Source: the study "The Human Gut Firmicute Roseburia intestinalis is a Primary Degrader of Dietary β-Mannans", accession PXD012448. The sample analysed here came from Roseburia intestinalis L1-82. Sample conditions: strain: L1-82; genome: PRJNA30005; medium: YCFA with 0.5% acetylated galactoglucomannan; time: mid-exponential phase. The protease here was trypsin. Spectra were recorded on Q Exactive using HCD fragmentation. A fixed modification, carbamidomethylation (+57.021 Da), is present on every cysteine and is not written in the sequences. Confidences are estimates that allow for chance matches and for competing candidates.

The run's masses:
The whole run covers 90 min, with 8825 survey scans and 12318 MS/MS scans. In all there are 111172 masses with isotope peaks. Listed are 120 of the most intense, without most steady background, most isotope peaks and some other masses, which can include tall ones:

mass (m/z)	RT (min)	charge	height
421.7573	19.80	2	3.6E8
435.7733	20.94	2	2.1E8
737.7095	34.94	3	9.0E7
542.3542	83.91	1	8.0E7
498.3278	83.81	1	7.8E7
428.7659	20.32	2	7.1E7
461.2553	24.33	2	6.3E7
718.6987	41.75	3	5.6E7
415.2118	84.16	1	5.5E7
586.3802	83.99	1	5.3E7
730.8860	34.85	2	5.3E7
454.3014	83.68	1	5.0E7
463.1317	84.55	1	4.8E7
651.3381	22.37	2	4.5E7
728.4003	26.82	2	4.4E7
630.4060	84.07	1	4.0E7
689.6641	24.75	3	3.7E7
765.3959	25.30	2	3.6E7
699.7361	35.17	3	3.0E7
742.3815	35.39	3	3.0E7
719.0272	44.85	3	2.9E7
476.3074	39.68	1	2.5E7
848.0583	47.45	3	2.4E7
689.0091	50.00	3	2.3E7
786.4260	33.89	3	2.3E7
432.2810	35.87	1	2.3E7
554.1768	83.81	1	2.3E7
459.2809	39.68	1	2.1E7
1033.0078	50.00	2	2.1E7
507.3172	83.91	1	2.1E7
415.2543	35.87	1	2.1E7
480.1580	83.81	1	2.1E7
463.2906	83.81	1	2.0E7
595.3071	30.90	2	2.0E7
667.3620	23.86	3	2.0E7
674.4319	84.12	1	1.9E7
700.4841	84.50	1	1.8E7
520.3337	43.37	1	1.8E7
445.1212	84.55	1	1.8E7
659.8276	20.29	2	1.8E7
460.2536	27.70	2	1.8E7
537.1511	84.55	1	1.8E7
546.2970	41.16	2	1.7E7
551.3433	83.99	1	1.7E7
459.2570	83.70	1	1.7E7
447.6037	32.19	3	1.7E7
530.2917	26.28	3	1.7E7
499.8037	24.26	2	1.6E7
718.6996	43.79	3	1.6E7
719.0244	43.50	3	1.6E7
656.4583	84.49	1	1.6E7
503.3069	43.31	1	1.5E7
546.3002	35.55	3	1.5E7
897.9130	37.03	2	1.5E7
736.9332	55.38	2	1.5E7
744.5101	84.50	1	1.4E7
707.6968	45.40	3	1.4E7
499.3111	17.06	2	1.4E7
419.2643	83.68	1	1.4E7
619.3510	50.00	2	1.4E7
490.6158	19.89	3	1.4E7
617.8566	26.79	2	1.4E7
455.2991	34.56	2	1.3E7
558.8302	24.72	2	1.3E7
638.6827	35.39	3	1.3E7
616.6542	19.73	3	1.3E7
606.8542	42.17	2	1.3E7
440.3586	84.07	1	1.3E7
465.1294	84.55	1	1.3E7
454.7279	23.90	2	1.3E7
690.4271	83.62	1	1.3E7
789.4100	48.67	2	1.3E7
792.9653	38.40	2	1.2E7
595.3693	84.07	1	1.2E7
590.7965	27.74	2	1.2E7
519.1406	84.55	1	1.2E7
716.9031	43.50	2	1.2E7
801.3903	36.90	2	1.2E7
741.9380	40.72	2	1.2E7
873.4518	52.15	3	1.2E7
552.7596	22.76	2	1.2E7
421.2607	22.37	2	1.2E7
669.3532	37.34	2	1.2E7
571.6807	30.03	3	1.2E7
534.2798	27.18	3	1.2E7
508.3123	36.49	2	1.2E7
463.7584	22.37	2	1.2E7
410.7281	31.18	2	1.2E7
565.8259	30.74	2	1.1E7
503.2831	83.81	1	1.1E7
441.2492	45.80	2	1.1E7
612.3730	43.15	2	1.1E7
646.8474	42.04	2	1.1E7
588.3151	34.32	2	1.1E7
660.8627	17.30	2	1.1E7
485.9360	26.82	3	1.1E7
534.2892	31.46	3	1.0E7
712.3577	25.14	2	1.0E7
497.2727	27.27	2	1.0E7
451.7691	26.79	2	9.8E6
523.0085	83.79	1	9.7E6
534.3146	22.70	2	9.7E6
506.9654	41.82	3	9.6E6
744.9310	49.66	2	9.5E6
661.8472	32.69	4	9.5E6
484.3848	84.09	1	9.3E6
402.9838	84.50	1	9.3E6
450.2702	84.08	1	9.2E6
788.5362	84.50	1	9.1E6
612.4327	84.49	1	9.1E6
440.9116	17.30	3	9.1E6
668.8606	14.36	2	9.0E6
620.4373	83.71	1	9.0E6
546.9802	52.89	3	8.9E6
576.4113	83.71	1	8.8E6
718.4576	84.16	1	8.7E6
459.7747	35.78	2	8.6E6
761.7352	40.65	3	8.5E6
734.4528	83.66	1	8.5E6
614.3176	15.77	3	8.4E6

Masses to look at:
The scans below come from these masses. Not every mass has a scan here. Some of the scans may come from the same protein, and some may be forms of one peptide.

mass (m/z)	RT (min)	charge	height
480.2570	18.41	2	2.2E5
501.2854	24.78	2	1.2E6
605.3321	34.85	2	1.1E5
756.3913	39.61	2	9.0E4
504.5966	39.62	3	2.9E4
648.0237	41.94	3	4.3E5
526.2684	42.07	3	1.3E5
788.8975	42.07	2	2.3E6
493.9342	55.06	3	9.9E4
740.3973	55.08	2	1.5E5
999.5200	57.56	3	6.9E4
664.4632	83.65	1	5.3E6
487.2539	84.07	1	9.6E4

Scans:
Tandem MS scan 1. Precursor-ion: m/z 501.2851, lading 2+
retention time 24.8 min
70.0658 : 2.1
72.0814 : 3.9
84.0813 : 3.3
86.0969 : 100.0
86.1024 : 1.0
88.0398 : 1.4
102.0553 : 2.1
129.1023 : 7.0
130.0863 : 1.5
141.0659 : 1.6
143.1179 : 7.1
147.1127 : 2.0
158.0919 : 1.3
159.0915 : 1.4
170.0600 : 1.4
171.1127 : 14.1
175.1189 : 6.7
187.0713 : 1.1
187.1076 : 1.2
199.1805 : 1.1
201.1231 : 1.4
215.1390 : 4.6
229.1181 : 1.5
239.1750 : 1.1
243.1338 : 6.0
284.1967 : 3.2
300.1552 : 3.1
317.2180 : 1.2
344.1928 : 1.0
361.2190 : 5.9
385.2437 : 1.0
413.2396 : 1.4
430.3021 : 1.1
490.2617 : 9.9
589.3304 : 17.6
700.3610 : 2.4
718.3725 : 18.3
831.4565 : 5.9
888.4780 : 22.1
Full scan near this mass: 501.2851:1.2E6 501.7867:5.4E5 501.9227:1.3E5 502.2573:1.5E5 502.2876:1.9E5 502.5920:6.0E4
Matches:
1) IGLEVESVR | 99%
Ion assignments:
72.0814,immonium V
86.0969,immonium L/I
102.0553,immonium E
143.1179,a2
158.0919,y1-NH3
171.1127,b2
175.1189,y1
187.1076,internal SV
201.1231,internal EV-CO
215.1390,internal LE-CO
229.1181,internal EV
243.1338,internal LE
284.1967,b3
300.1552,internal GLE
344.1928,y3-NH3
361.2190,y3
385.2437,a4
413.2396,b4
490.2617,y4
589.3304,y5
700.3610,y6-H2O
718.3725,y6
831.4565,y7
888.4780,y8

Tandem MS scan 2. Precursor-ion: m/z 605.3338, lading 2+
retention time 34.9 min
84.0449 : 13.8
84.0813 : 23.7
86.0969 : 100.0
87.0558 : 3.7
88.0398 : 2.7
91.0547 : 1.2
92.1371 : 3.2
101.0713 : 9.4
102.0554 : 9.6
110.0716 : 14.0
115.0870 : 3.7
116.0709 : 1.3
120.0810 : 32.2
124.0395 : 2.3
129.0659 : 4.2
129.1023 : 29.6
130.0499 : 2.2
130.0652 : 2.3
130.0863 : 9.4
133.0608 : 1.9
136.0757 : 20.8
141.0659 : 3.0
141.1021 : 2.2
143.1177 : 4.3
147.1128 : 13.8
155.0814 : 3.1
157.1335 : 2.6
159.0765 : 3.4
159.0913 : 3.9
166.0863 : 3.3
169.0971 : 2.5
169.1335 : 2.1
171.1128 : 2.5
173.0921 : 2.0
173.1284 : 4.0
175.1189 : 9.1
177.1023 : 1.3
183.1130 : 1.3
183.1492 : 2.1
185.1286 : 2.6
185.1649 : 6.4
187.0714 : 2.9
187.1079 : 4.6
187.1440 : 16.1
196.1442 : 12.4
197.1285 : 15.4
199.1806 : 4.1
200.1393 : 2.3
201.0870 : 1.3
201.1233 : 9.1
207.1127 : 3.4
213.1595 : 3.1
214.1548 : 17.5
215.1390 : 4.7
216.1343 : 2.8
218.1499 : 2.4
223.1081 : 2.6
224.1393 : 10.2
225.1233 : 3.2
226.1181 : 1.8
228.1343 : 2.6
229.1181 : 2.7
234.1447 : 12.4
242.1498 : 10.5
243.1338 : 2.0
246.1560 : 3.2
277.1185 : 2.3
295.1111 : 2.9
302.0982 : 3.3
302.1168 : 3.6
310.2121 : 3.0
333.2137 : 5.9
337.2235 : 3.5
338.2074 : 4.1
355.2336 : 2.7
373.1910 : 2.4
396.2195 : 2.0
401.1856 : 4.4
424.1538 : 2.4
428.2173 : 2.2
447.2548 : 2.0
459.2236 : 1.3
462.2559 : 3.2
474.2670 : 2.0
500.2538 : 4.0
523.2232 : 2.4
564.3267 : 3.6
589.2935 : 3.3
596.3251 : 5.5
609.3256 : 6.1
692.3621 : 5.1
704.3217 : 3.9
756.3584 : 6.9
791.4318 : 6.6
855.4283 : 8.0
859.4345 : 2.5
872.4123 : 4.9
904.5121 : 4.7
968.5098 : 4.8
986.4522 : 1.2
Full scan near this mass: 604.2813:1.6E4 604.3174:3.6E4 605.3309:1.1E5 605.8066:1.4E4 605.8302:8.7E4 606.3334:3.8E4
Matches:
1) QLIVM[Oxidation]FEVSK | 99%
Ion assignments:
84.0449,immonium E-H2O
84.0813,immonium K-NH3
86.0969,immonium L/I
101.0713,a1
102.0554,immonium E
120.0810,immonium F
129.1023,y1-H2O
130.0863,y1-NH3
147.1128,y1
169.0971,internal VS-H2O
185.1649,internal IV-CO
187.1079,internal VS
201.1233,internal EV-CO
213.1595,internal IV
214.1548,a2
216.1343,y2-H2O
224.1393,b2-H2O
225.1233,b2-NH3
229.1181,internal EV
234.1447,y2
242.1498,b2
277.1185,internal FE
295.1111,internal M[Oxidation]F
333.2137,y3
337.2235,b3-H2O
338.2074,b3-NH3
355.2336,b3
396.2195,y7-CH4SO 2+
424.1538,internal M[Oxidation]FE
428.2173,y7 2+
462.2559,y4
523.2232,internal VM[Oxidation]FE
596.3251,precursor-H2O 2+
609.3256,y5
692.3621,y6-CH4SO
756.3584,y6
791.4318,y7-CH4SO
855.4283,y7
859.4345,b7-H2O
904.5121,y8-CH4SO
968.5098,y8
Looks chimeric with: TIPGM[Oxidation]VVINPADDVEAR (3+, m/z 604.98): y1 175.1189, b2 215.1390, y2 246.1560, y4 474.2670, y5 589.2935, y6 704.3217, y8 872.4123, y9 986.4522

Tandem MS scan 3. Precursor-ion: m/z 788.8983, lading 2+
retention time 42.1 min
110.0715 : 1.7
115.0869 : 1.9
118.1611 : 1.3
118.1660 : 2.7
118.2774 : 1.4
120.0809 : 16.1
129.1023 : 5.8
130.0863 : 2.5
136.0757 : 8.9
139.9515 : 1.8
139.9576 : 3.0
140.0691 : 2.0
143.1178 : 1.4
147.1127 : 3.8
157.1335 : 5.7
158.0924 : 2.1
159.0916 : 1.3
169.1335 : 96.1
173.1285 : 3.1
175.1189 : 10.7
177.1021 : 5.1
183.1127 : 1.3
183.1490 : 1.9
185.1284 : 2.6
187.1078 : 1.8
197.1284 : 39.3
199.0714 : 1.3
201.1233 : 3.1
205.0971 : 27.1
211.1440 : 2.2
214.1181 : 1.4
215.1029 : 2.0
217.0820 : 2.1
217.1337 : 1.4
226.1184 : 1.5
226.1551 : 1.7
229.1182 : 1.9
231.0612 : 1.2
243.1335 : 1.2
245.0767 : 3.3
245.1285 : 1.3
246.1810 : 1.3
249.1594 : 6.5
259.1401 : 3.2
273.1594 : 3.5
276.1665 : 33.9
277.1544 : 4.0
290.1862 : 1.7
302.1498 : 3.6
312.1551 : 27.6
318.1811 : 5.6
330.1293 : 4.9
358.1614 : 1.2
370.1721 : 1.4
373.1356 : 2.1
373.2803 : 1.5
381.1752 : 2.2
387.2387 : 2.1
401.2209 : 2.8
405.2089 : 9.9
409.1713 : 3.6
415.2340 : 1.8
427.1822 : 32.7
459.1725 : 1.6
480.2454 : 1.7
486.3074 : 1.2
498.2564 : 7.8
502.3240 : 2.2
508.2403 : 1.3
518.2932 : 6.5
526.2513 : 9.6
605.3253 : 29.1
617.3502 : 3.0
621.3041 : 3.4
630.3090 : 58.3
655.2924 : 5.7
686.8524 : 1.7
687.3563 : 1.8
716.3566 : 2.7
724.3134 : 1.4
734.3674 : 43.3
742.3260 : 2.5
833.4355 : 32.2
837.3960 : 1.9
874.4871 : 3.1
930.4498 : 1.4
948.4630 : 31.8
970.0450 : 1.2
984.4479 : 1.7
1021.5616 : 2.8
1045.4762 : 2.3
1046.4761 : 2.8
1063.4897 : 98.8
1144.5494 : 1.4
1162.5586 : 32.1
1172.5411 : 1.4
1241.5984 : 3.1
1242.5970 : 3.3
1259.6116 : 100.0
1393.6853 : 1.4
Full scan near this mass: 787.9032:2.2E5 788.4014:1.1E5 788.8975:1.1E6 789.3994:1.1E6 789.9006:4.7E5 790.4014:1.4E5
Matches:
1) FGIPVDDVESIETR | 99%
Ion assignments:
120.0809,immonium F
158.0924,y1-NH3
169.1335,internal PV-CO
173.1285,internal SI-CO
175.1189,y1
177.1021,a2
183.1127,internal SI-H2O
183.1490,internal IP-CO
187.1078,internal VD-CO
197.1284,internal PV
199.0714,internal ES-H2O
201.1233,internal SI
205.0971,b2
211.1440,internal IP
215.1029,internal VD
217.0820,internal ES
229.1182,internal VE
231.0612,internal DD
243.1335,internal IE
259.1401,y2-NH3
276.1665,y2
290.1862,a3
312.1551,internal PVD
318.1811,b3
330.1293,internal VDD
387.2387,a4
405.2089,y3
415.2340,b4
427.1822,internal PVDD
459.1725,internal DDVE
518.2932,y4
526.2513,internal PVDDV
605.3253,y5
621.3041,y11-H2O 2+
630.3090,y11 2+
655.2924,internal PVDDVE
686.8524,y12 2+
687.3563,y12 2+ 13C
716.3566,y6-H2O
734.3674,y6
833.4355,y7
930.4498,y8-H2O
948.4630,y8
1045.4762,y9-H2O
1046.4761,y9-H2O 13C
1063.4897,y9
1144.5494,y10-H2O
1162.5586,y10
1241.5984,y11-H2O
1242.5970,y11-H2O 13C
1259.6116,y11

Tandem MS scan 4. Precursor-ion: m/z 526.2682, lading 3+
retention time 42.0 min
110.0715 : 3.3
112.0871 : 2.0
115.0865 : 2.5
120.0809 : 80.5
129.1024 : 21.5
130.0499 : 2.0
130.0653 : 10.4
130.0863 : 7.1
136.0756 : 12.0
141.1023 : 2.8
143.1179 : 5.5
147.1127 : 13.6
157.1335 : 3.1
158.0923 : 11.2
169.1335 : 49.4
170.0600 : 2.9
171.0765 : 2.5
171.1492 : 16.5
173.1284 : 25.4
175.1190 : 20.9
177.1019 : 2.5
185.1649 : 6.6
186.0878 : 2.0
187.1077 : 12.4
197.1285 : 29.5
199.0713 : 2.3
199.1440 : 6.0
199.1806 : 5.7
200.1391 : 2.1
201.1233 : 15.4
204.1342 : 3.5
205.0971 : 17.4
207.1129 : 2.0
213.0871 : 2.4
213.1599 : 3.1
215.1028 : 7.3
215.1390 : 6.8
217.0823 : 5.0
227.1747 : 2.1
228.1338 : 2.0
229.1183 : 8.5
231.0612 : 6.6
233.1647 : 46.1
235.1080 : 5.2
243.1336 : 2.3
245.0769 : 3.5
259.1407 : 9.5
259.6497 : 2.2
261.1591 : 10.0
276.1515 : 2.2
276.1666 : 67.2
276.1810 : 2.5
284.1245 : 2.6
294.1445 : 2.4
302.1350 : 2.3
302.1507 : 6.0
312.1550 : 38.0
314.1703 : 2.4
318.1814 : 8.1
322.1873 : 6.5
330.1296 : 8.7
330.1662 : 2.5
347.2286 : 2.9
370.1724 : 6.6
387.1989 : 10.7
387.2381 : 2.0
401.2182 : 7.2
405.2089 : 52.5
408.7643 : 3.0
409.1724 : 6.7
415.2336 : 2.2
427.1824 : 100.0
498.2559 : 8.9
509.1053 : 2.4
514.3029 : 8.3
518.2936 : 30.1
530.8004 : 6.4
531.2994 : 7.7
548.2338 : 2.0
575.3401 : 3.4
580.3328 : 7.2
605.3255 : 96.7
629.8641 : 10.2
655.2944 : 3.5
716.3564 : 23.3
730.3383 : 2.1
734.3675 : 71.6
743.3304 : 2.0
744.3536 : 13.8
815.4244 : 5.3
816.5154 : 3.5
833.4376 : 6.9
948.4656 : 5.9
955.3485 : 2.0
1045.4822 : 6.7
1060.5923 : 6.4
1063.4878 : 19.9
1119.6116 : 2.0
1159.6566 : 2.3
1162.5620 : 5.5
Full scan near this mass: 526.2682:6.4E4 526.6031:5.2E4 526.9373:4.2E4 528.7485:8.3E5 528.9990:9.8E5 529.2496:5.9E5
Same neutral mass as scan 3, in a different charge state and at about the same time. The peaks in common include scan 3's y3, y4, y5, y6, y7, y8, y9 and y10.
Matches:
1) FGIPVDDVESIETR | 99%
Ion assignments:
112.0871,immonium R-NH3
120.0809,immonium F
158.0923,y1-NH3
169.1335,internal PV-CO
173.1284,internal SI-CO
175.1190,y1
177.1019,a2
187.1077,internal VD-CO
197.1285,internal PV
199.0713,internal ES-H2O
201.1233,internal SI
205.0971,b2
215.1028,internal VD
215.1390,internal IE-CO
217.0823,internal ES
229.1183,internal VE
231.0612,internal DD
243.1336,internal IE
259.1407,y2-NH3
259.6497,y4 2+
276.1666,y2
312.1550,internal PVD
318.1814,b3
330.1296,internal VDD
330.1662,internal ESI
387.1989,y3-H2O
387.2381,a4
405.2089,y3
415.2336,b4
427.1824,internal PVDD
514.3029,b5
518.2936,y4
605.3255,y5
655.2944,internal PVDDVE
716.3564,y6-H2O
734.3675,y6
744.3536,b7
815.4244,y7-H2O
833.4376,y7
948.4656,y8
1045.4822,y9-H2O
1063.4878,y9
1162.5620,y10

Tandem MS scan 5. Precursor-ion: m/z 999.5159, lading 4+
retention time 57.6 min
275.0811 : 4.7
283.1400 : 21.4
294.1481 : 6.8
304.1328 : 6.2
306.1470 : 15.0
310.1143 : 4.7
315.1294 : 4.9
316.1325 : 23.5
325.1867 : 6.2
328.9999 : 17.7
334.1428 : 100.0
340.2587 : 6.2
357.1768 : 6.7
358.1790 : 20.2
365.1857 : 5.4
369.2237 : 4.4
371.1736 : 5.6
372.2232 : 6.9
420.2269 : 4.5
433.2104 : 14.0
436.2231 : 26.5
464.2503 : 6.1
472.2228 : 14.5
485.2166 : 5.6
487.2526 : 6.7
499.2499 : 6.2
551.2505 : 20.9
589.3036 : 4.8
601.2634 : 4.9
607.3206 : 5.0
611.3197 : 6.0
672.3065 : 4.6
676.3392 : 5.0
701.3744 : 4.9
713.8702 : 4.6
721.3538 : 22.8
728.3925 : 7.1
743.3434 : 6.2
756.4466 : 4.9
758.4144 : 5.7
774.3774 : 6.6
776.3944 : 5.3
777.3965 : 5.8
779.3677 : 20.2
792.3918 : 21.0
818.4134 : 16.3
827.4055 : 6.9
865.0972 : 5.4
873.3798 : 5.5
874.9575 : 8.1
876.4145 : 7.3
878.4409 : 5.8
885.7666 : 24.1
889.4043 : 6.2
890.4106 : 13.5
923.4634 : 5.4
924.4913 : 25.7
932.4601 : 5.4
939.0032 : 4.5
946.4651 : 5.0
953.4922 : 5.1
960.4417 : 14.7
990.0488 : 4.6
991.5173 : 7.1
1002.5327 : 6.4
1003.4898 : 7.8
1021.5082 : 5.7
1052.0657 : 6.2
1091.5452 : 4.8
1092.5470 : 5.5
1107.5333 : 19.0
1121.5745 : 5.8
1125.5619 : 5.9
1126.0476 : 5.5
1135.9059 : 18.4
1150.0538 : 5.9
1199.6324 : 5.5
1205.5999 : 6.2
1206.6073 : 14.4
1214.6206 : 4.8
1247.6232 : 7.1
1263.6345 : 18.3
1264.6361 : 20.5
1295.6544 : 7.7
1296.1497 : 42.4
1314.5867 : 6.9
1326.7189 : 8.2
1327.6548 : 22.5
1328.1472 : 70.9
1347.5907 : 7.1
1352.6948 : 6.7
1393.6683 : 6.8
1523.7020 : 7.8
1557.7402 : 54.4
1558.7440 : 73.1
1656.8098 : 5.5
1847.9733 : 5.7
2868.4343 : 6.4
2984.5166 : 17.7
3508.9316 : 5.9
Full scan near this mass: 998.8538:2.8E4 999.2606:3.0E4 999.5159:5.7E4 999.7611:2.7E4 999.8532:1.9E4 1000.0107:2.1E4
Matches:
1) M[Oxidation]SVVGVPNAPAHIEGIVNLHGDIVPICNLADYFGYPK picked at isotope +2 | 85%
Ion assignments:
283.1400,internal PNA
306.1470,a3
310.1143,internal HGD
316.1325,b3-H2O
334.1428,b3
371.1736,internal PIC
433.2104,b4
464.2503,y4
472.2228,b5-H2O
485.2166,internal PICN
589.3036,b6
611.3197,y5
774.3774,y6
779.3677,y13 2+
889.4043,y7
890.4106,y7 13C
960.4417,y8
1021.5082,b11-H2O
1347.5907,y11
1352.6948,y24 2+
1557.7402,y13
1558.7440,y13 13C
1656.8098,y14

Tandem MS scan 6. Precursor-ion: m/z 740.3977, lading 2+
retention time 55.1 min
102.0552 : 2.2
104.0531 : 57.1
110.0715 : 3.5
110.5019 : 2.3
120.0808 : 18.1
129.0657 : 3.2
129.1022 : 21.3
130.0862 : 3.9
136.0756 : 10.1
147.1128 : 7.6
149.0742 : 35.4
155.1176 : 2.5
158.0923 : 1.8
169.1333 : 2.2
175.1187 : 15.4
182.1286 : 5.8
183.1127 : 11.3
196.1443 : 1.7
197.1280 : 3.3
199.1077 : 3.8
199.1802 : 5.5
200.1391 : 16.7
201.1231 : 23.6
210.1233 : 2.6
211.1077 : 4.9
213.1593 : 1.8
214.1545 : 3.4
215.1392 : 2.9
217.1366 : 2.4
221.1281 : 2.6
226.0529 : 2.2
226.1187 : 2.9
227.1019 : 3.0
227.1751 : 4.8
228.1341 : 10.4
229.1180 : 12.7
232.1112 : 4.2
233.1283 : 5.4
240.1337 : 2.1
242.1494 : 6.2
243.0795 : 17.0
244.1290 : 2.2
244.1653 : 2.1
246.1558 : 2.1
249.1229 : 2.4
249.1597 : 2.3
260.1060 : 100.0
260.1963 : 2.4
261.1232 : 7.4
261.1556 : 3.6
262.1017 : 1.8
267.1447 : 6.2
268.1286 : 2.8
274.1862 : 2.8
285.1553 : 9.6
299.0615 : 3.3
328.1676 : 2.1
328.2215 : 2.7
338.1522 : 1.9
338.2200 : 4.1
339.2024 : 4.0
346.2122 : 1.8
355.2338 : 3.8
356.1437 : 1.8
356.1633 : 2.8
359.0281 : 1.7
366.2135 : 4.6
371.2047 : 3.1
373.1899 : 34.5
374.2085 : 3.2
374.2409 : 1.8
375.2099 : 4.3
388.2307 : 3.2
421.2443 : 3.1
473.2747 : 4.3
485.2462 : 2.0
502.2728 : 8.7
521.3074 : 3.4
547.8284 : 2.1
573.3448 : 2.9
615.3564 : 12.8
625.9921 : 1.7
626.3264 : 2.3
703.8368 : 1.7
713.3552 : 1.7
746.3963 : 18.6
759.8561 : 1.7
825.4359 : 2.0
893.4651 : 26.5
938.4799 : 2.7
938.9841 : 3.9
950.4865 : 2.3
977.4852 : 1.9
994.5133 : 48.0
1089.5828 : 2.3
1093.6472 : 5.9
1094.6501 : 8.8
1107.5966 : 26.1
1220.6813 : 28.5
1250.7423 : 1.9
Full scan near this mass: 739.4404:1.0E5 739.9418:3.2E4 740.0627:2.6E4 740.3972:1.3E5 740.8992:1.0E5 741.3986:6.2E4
Matches:
1) MQLLTFMLNNVR | 99%
Ion assignments:
104.0531,immonium M
120.0808,immonium F
158.0923,y1-NH3
175.1187,y1
197.1280,internal LT-H2O
199.1802,internal LL-CO
200.1391,internal LN-CO
214.1545,internal QL-CO
215.1392,internal LT
221.1281,internal TF-CO
227.1751,internal LL
228.1341,internal LN
232.1112,a2
242.1494,internal QL
243.0795,b2-NH3
249.1229,internal TF
260.1060,b2
274.1862,y2
328.2215,internal LLT
355.2338,internal QLL
356.1633,b3-NH3
371.2047,y3-NH3
373.1899,b3
388.2307,y3
485.2462,y4-NH3
502.2728,y4
615.3564,y5
746.3963,y6
893.4651,y7
977.4852,y8-NH3
994.5133,y8
1089.5828,y9-H2O
1107.5966,y9
1220.6813,y10

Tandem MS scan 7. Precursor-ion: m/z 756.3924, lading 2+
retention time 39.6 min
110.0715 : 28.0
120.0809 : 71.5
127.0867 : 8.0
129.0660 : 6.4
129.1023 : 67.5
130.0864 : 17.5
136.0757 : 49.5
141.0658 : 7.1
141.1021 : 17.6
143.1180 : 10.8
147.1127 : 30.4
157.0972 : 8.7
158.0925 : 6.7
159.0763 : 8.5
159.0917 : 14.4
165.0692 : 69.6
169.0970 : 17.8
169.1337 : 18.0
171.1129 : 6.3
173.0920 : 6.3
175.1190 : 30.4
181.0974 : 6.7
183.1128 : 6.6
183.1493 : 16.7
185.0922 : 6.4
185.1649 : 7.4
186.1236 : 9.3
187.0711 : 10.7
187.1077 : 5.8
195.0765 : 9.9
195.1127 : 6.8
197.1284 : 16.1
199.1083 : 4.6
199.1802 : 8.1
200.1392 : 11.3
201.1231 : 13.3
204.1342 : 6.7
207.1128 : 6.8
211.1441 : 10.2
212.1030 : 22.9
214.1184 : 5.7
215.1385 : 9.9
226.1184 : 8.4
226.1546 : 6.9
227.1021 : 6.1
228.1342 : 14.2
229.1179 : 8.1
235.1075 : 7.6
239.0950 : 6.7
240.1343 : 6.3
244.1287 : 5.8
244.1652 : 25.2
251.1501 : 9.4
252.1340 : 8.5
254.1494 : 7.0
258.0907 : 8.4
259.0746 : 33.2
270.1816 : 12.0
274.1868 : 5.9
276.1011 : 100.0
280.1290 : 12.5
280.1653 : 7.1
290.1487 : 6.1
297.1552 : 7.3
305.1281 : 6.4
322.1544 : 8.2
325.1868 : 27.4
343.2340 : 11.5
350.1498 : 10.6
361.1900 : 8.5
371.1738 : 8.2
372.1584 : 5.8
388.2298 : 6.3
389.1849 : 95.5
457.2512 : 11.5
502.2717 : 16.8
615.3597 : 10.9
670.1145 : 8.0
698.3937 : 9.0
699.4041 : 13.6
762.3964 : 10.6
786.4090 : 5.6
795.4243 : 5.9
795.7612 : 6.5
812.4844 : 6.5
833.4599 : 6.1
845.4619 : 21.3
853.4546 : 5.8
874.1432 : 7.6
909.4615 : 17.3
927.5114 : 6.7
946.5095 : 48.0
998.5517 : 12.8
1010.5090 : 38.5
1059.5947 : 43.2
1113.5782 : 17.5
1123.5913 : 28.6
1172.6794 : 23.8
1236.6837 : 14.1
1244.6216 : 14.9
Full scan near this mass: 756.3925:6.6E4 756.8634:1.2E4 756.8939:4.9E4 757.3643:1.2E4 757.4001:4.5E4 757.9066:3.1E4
Against scan 6, this peptide measures about 31.99 Da heavier. Recurring here: that scan's y1, y2, y3 and y5.
Matches:
1) M[Oxidation]QLLTFM[Oxidation]LNNVR | 99%
Ion assignments:
120.0809,immonium F
158.0925,y1-NH3
175.1190,y1
212.1030,b2-CH4SO
258.0907,b2-H2O
259.0746,b2-NH3
274.1868,y2
276.1011,b2
325.1868,b3-CH4SO
361.1900,a3
371.1738,b3-H2O
372.1584,b3-NH3
388.2298,y3
389.1849,b3
502.2717,b4
615.3597,y5
698.3937,y6-CH4SO
762.3964,y6
845.4619,y7-CH4SO
909.4615,y7
946.5095,y8-CH4SO
1010.5090,b8
1059.5947,y9-CH4SO
1123.5913,y9
1172.6794,y10-CH4SO
1236.6837,y10

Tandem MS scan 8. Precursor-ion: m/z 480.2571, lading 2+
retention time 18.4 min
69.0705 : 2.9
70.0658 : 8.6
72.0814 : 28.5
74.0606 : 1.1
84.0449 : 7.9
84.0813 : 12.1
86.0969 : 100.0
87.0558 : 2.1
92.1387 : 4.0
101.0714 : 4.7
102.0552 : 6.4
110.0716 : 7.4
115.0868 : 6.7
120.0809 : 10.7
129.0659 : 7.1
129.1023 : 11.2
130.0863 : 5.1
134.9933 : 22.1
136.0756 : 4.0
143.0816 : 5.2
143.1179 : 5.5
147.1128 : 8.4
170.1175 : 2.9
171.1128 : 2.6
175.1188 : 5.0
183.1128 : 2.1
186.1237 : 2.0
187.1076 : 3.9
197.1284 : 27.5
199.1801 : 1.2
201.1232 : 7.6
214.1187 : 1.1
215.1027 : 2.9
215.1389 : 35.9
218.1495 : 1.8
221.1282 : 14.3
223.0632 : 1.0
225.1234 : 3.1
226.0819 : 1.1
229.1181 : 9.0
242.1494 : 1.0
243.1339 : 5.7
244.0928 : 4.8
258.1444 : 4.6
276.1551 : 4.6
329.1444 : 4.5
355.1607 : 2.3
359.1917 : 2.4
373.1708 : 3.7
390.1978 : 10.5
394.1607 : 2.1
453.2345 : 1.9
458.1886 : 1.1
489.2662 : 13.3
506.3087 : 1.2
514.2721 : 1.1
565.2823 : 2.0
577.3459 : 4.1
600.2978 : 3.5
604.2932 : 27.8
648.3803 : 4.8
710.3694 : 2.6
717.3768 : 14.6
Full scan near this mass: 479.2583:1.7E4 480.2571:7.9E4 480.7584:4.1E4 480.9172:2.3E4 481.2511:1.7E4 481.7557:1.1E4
Matches:
1) EIIDVNEK | 99%
Ion assignments:
72.0814,immonium V
84.0449,immonium E-H2O
84.0813,immonium K-NH3
86.0969,immonium L/I
87.0558,immonium N
102.0552,a1
129.1023,y1-H2O
130.0863,y1-NH3
147.1128,y1
186.1237,internal VN-CO
187.1076,internal DV-CO
201.1232,internal ID-CO
214.1187,internal VN
215.1027,internal DV
215.1389,a2
225.1234,b2-H2O
226.0819,internal NE-H2O
229.1181,internal ID
243.1339,b2
244.0928,internal NE
258.1444,y2-H2O
276.1551,y2
329.1444,internal DVN
359.1917,y6 2+
373.1708,y3-NH3
390.1978,y3
453.2345,b4-H2O
458.1886,internal DVNE
489.2662,y4
604.2932,y5
717.3768,y6

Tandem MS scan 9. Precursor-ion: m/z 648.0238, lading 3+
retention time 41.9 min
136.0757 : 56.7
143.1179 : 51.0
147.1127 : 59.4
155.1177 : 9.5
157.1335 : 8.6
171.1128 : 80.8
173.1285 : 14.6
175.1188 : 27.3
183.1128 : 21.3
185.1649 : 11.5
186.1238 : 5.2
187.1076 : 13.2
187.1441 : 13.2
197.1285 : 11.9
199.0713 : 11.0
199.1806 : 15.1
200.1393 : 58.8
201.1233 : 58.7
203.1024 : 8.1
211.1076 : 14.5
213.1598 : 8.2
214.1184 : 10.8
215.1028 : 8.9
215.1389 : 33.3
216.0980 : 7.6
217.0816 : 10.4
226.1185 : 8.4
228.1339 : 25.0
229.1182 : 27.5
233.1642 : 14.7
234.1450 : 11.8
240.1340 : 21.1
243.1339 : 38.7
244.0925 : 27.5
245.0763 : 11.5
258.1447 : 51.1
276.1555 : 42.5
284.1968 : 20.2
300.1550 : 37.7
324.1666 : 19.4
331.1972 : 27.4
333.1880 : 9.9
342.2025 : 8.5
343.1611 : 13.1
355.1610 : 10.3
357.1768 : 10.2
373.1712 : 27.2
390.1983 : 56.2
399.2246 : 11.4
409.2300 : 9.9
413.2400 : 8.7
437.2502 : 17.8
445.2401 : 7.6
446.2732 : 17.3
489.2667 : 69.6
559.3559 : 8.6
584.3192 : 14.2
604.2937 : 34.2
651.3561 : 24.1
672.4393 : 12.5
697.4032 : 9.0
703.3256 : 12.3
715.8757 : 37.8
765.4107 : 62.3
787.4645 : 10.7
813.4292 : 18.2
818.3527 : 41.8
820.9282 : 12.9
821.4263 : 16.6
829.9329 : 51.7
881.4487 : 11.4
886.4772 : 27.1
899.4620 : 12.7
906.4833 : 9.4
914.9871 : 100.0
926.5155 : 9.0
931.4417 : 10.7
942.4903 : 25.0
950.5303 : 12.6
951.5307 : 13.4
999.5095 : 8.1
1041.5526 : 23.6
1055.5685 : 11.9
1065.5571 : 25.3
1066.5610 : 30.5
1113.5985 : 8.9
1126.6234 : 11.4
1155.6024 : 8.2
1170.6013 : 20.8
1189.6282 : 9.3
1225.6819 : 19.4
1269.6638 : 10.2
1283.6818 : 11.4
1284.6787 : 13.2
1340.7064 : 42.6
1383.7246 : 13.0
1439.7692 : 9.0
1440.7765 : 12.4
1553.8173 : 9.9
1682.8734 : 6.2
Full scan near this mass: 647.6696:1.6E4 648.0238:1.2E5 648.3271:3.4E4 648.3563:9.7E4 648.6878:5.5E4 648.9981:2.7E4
Relative to scan 1, the neutral mass is about 940.49 Da heavier. Shared peaks include scan 1's b2, b3 and b4.
Matches:
1) IGLEVESVREIIDVNEK | 99%
Ion assignments:
143.1179,a2
147.1127,y1
171.1128,b2
186.1238,internal VN-CO
187.1076,internal SV
199.0713,internal ES-H2O
201.1233,internal EV-CO
211.1076,internal EV-H2O
214.1184,internal VN
215.1028,internal DV
215.1389,internal LE-CO
216.0980,internal NE-CO
217.0816,internal ES
229.1182,internal EV
243.1339,internal LE
244.0925,internal NE
258.1447,y2-H2O
276.1555,y2
284.1968,b3
300.1550,internal GLE
342.2025,internal LEV
373.1712,y3-NH3
390.1983,y3
399.2246,internal GLEV
413.2400,b4
489.2667,y4
604.2937,y5
651.3561,y11 2+
715.8757,y12 2+
765.4107,y13 2+
813.4292,y7-NH3
820.9282,y14-H2O 2+
821.4263,y14-NH3 2+
829.9329,y14 2+
886.4772,y15 2+
914.9871,y16 2+
1225.6819,b11
1284.6787,y11-NH3
Looks chimeric with: NLDYDLIITGR (2+, m/z 646.85): y1 175.1188, b2 228.1339, y3 333.1880, b3 343.1611, y4 446.2732, y5 559.3559, y6 672.4393, y7 787.4645, y8 950.5303, y9 1065.5571

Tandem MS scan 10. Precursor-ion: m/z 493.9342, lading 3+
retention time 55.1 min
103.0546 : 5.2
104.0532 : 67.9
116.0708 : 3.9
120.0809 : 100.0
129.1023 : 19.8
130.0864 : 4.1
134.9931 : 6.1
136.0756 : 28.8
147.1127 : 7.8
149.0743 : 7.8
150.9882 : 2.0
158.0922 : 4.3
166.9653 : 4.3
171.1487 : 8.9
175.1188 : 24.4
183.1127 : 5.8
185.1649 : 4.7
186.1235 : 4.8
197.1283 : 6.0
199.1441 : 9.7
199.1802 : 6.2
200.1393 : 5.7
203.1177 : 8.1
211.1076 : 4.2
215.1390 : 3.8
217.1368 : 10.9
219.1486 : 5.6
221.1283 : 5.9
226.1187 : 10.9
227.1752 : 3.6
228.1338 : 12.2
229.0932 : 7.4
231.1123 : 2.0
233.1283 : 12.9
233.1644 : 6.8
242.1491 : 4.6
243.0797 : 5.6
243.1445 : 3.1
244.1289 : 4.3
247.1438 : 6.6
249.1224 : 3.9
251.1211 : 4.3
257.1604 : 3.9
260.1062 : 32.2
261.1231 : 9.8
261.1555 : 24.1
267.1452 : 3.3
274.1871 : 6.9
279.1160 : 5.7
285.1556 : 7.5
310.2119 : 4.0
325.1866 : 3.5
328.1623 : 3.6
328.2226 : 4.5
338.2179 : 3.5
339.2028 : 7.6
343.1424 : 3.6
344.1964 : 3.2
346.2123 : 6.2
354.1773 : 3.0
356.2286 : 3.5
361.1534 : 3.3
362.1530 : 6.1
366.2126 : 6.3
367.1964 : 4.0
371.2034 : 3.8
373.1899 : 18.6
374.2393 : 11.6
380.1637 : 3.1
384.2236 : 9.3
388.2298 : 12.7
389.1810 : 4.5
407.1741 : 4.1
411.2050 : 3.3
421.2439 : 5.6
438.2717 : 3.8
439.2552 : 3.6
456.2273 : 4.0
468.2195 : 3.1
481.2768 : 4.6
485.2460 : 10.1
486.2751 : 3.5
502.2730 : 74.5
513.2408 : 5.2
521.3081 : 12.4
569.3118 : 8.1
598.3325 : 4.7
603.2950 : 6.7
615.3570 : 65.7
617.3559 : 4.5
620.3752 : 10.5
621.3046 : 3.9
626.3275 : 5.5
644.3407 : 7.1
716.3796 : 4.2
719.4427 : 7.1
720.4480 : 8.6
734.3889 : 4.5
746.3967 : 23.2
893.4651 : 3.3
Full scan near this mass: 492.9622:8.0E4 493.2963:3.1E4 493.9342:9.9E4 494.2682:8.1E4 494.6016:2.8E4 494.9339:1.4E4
Same neutral mass as scan 6, in a different charge state and at about the same time. The peaks in common include scan 6's b3, y1, y2, y3, y4, y5, y6 and y7.
Matches:
1) MQLLTFMLNNVR | 99%
Ion assignments:
104.0532,immonium M
120.0809,immonium F
158.0922,y1-NH3
175.1188,y1
197.1283,internal LT-H2O
199.1802,internal LL-CO
215.1390,internal LT
221.1283,internal TF-CO
227.1752,internal LL
229.0932,internal NN
231.1123,internal TF-H2O
242.1491,internal QL
243.0797,b2-NH3
249.1224,internal TF
251.1211,internal FM-CO
257.1604,y2-NH3
260.1062,b2
274.1871,y2
279.1160,internal FM
310.2119,internal LLT-H2O
328.1623,internal NNV
328.2226,internal LLT
362.1530,internal TFM-H2O
371.2034,y3-NH3
373.1899,b3
380.1637,internal TFM
388.2298,y3
485.2460,y4-NH3
486.2751,b4
502.2730,y4
569.3118,b5-H2O
598.3325,y5-NH3
615.3570,y5
716.3796,b6-H2O
734.3889,b6
746.3967,y6
893.4651,y7
Looks chimeric with: QVGVPYIVVFLNK (3+, m/z 492.63): y1 147.1127, b2 228.1338, y2 261.1555, b3 285.1556, y3 374.2393, b4 384.2236, b5 481.2768, y4 521.3081, y5 620.3752, b6 644.3407, y6 719.4427

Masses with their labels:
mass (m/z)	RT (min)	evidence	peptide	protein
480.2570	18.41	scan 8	EIIDVNEK	CheW-like protein (C7GFZ5)
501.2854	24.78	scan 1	IGLEVESVR	CheW-like protein (C7GFZ5)
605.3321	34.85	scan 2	QLIVM[Oxidation]FEVSK	CheW-like protein (C7GFZ5)
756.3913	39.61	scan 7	M[Oxidation]QLLTFM[Oxidation]LNNVR	CheW-like protein (C7GFZ5)
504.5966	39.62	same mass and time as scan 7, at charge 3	M[Oxidation]QLLTFM[Oxidation]LNNVR	CheW-like protein (C7GFZ5)
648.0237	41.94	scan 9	IGLEVESVREIIDVNEK	CheW-like protein (C7GFZ5)
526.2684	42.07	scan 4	FGIPVDDVESIETR	CheW-like protein (C7GFZ5)
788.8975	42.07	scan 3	FGIPVDDVESIETR	CheW-like protein (C7GFZ5)
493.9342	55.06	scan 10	MQLLTFMLNNVR	CheW-like protein (C7GFZ5)
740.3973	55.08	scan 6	MQLLTFMLNNVR	CheW-like protein (C7GFZ5)
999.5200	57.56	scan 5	M[Oxidation]SVVGVPNAPAHIEGIVNLHGDIVPICNLADYFGYPK picked at isotope +2	CheW-like protein (C7GFZ5)
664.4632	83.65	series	probably a PEG-type polymer or detergent, in a series with steps of C2H4O	-
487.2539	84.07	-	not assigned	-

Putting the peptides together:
- Scans 1, 2, 3, 4, 5, 6, 7, 8, 9 and 10: 7 peptides of CheW-like protein (ROSINTL182_08852, C7GFZ5). These scans cover residues 15-77, 93-109 and 134-143 of its 161 residues.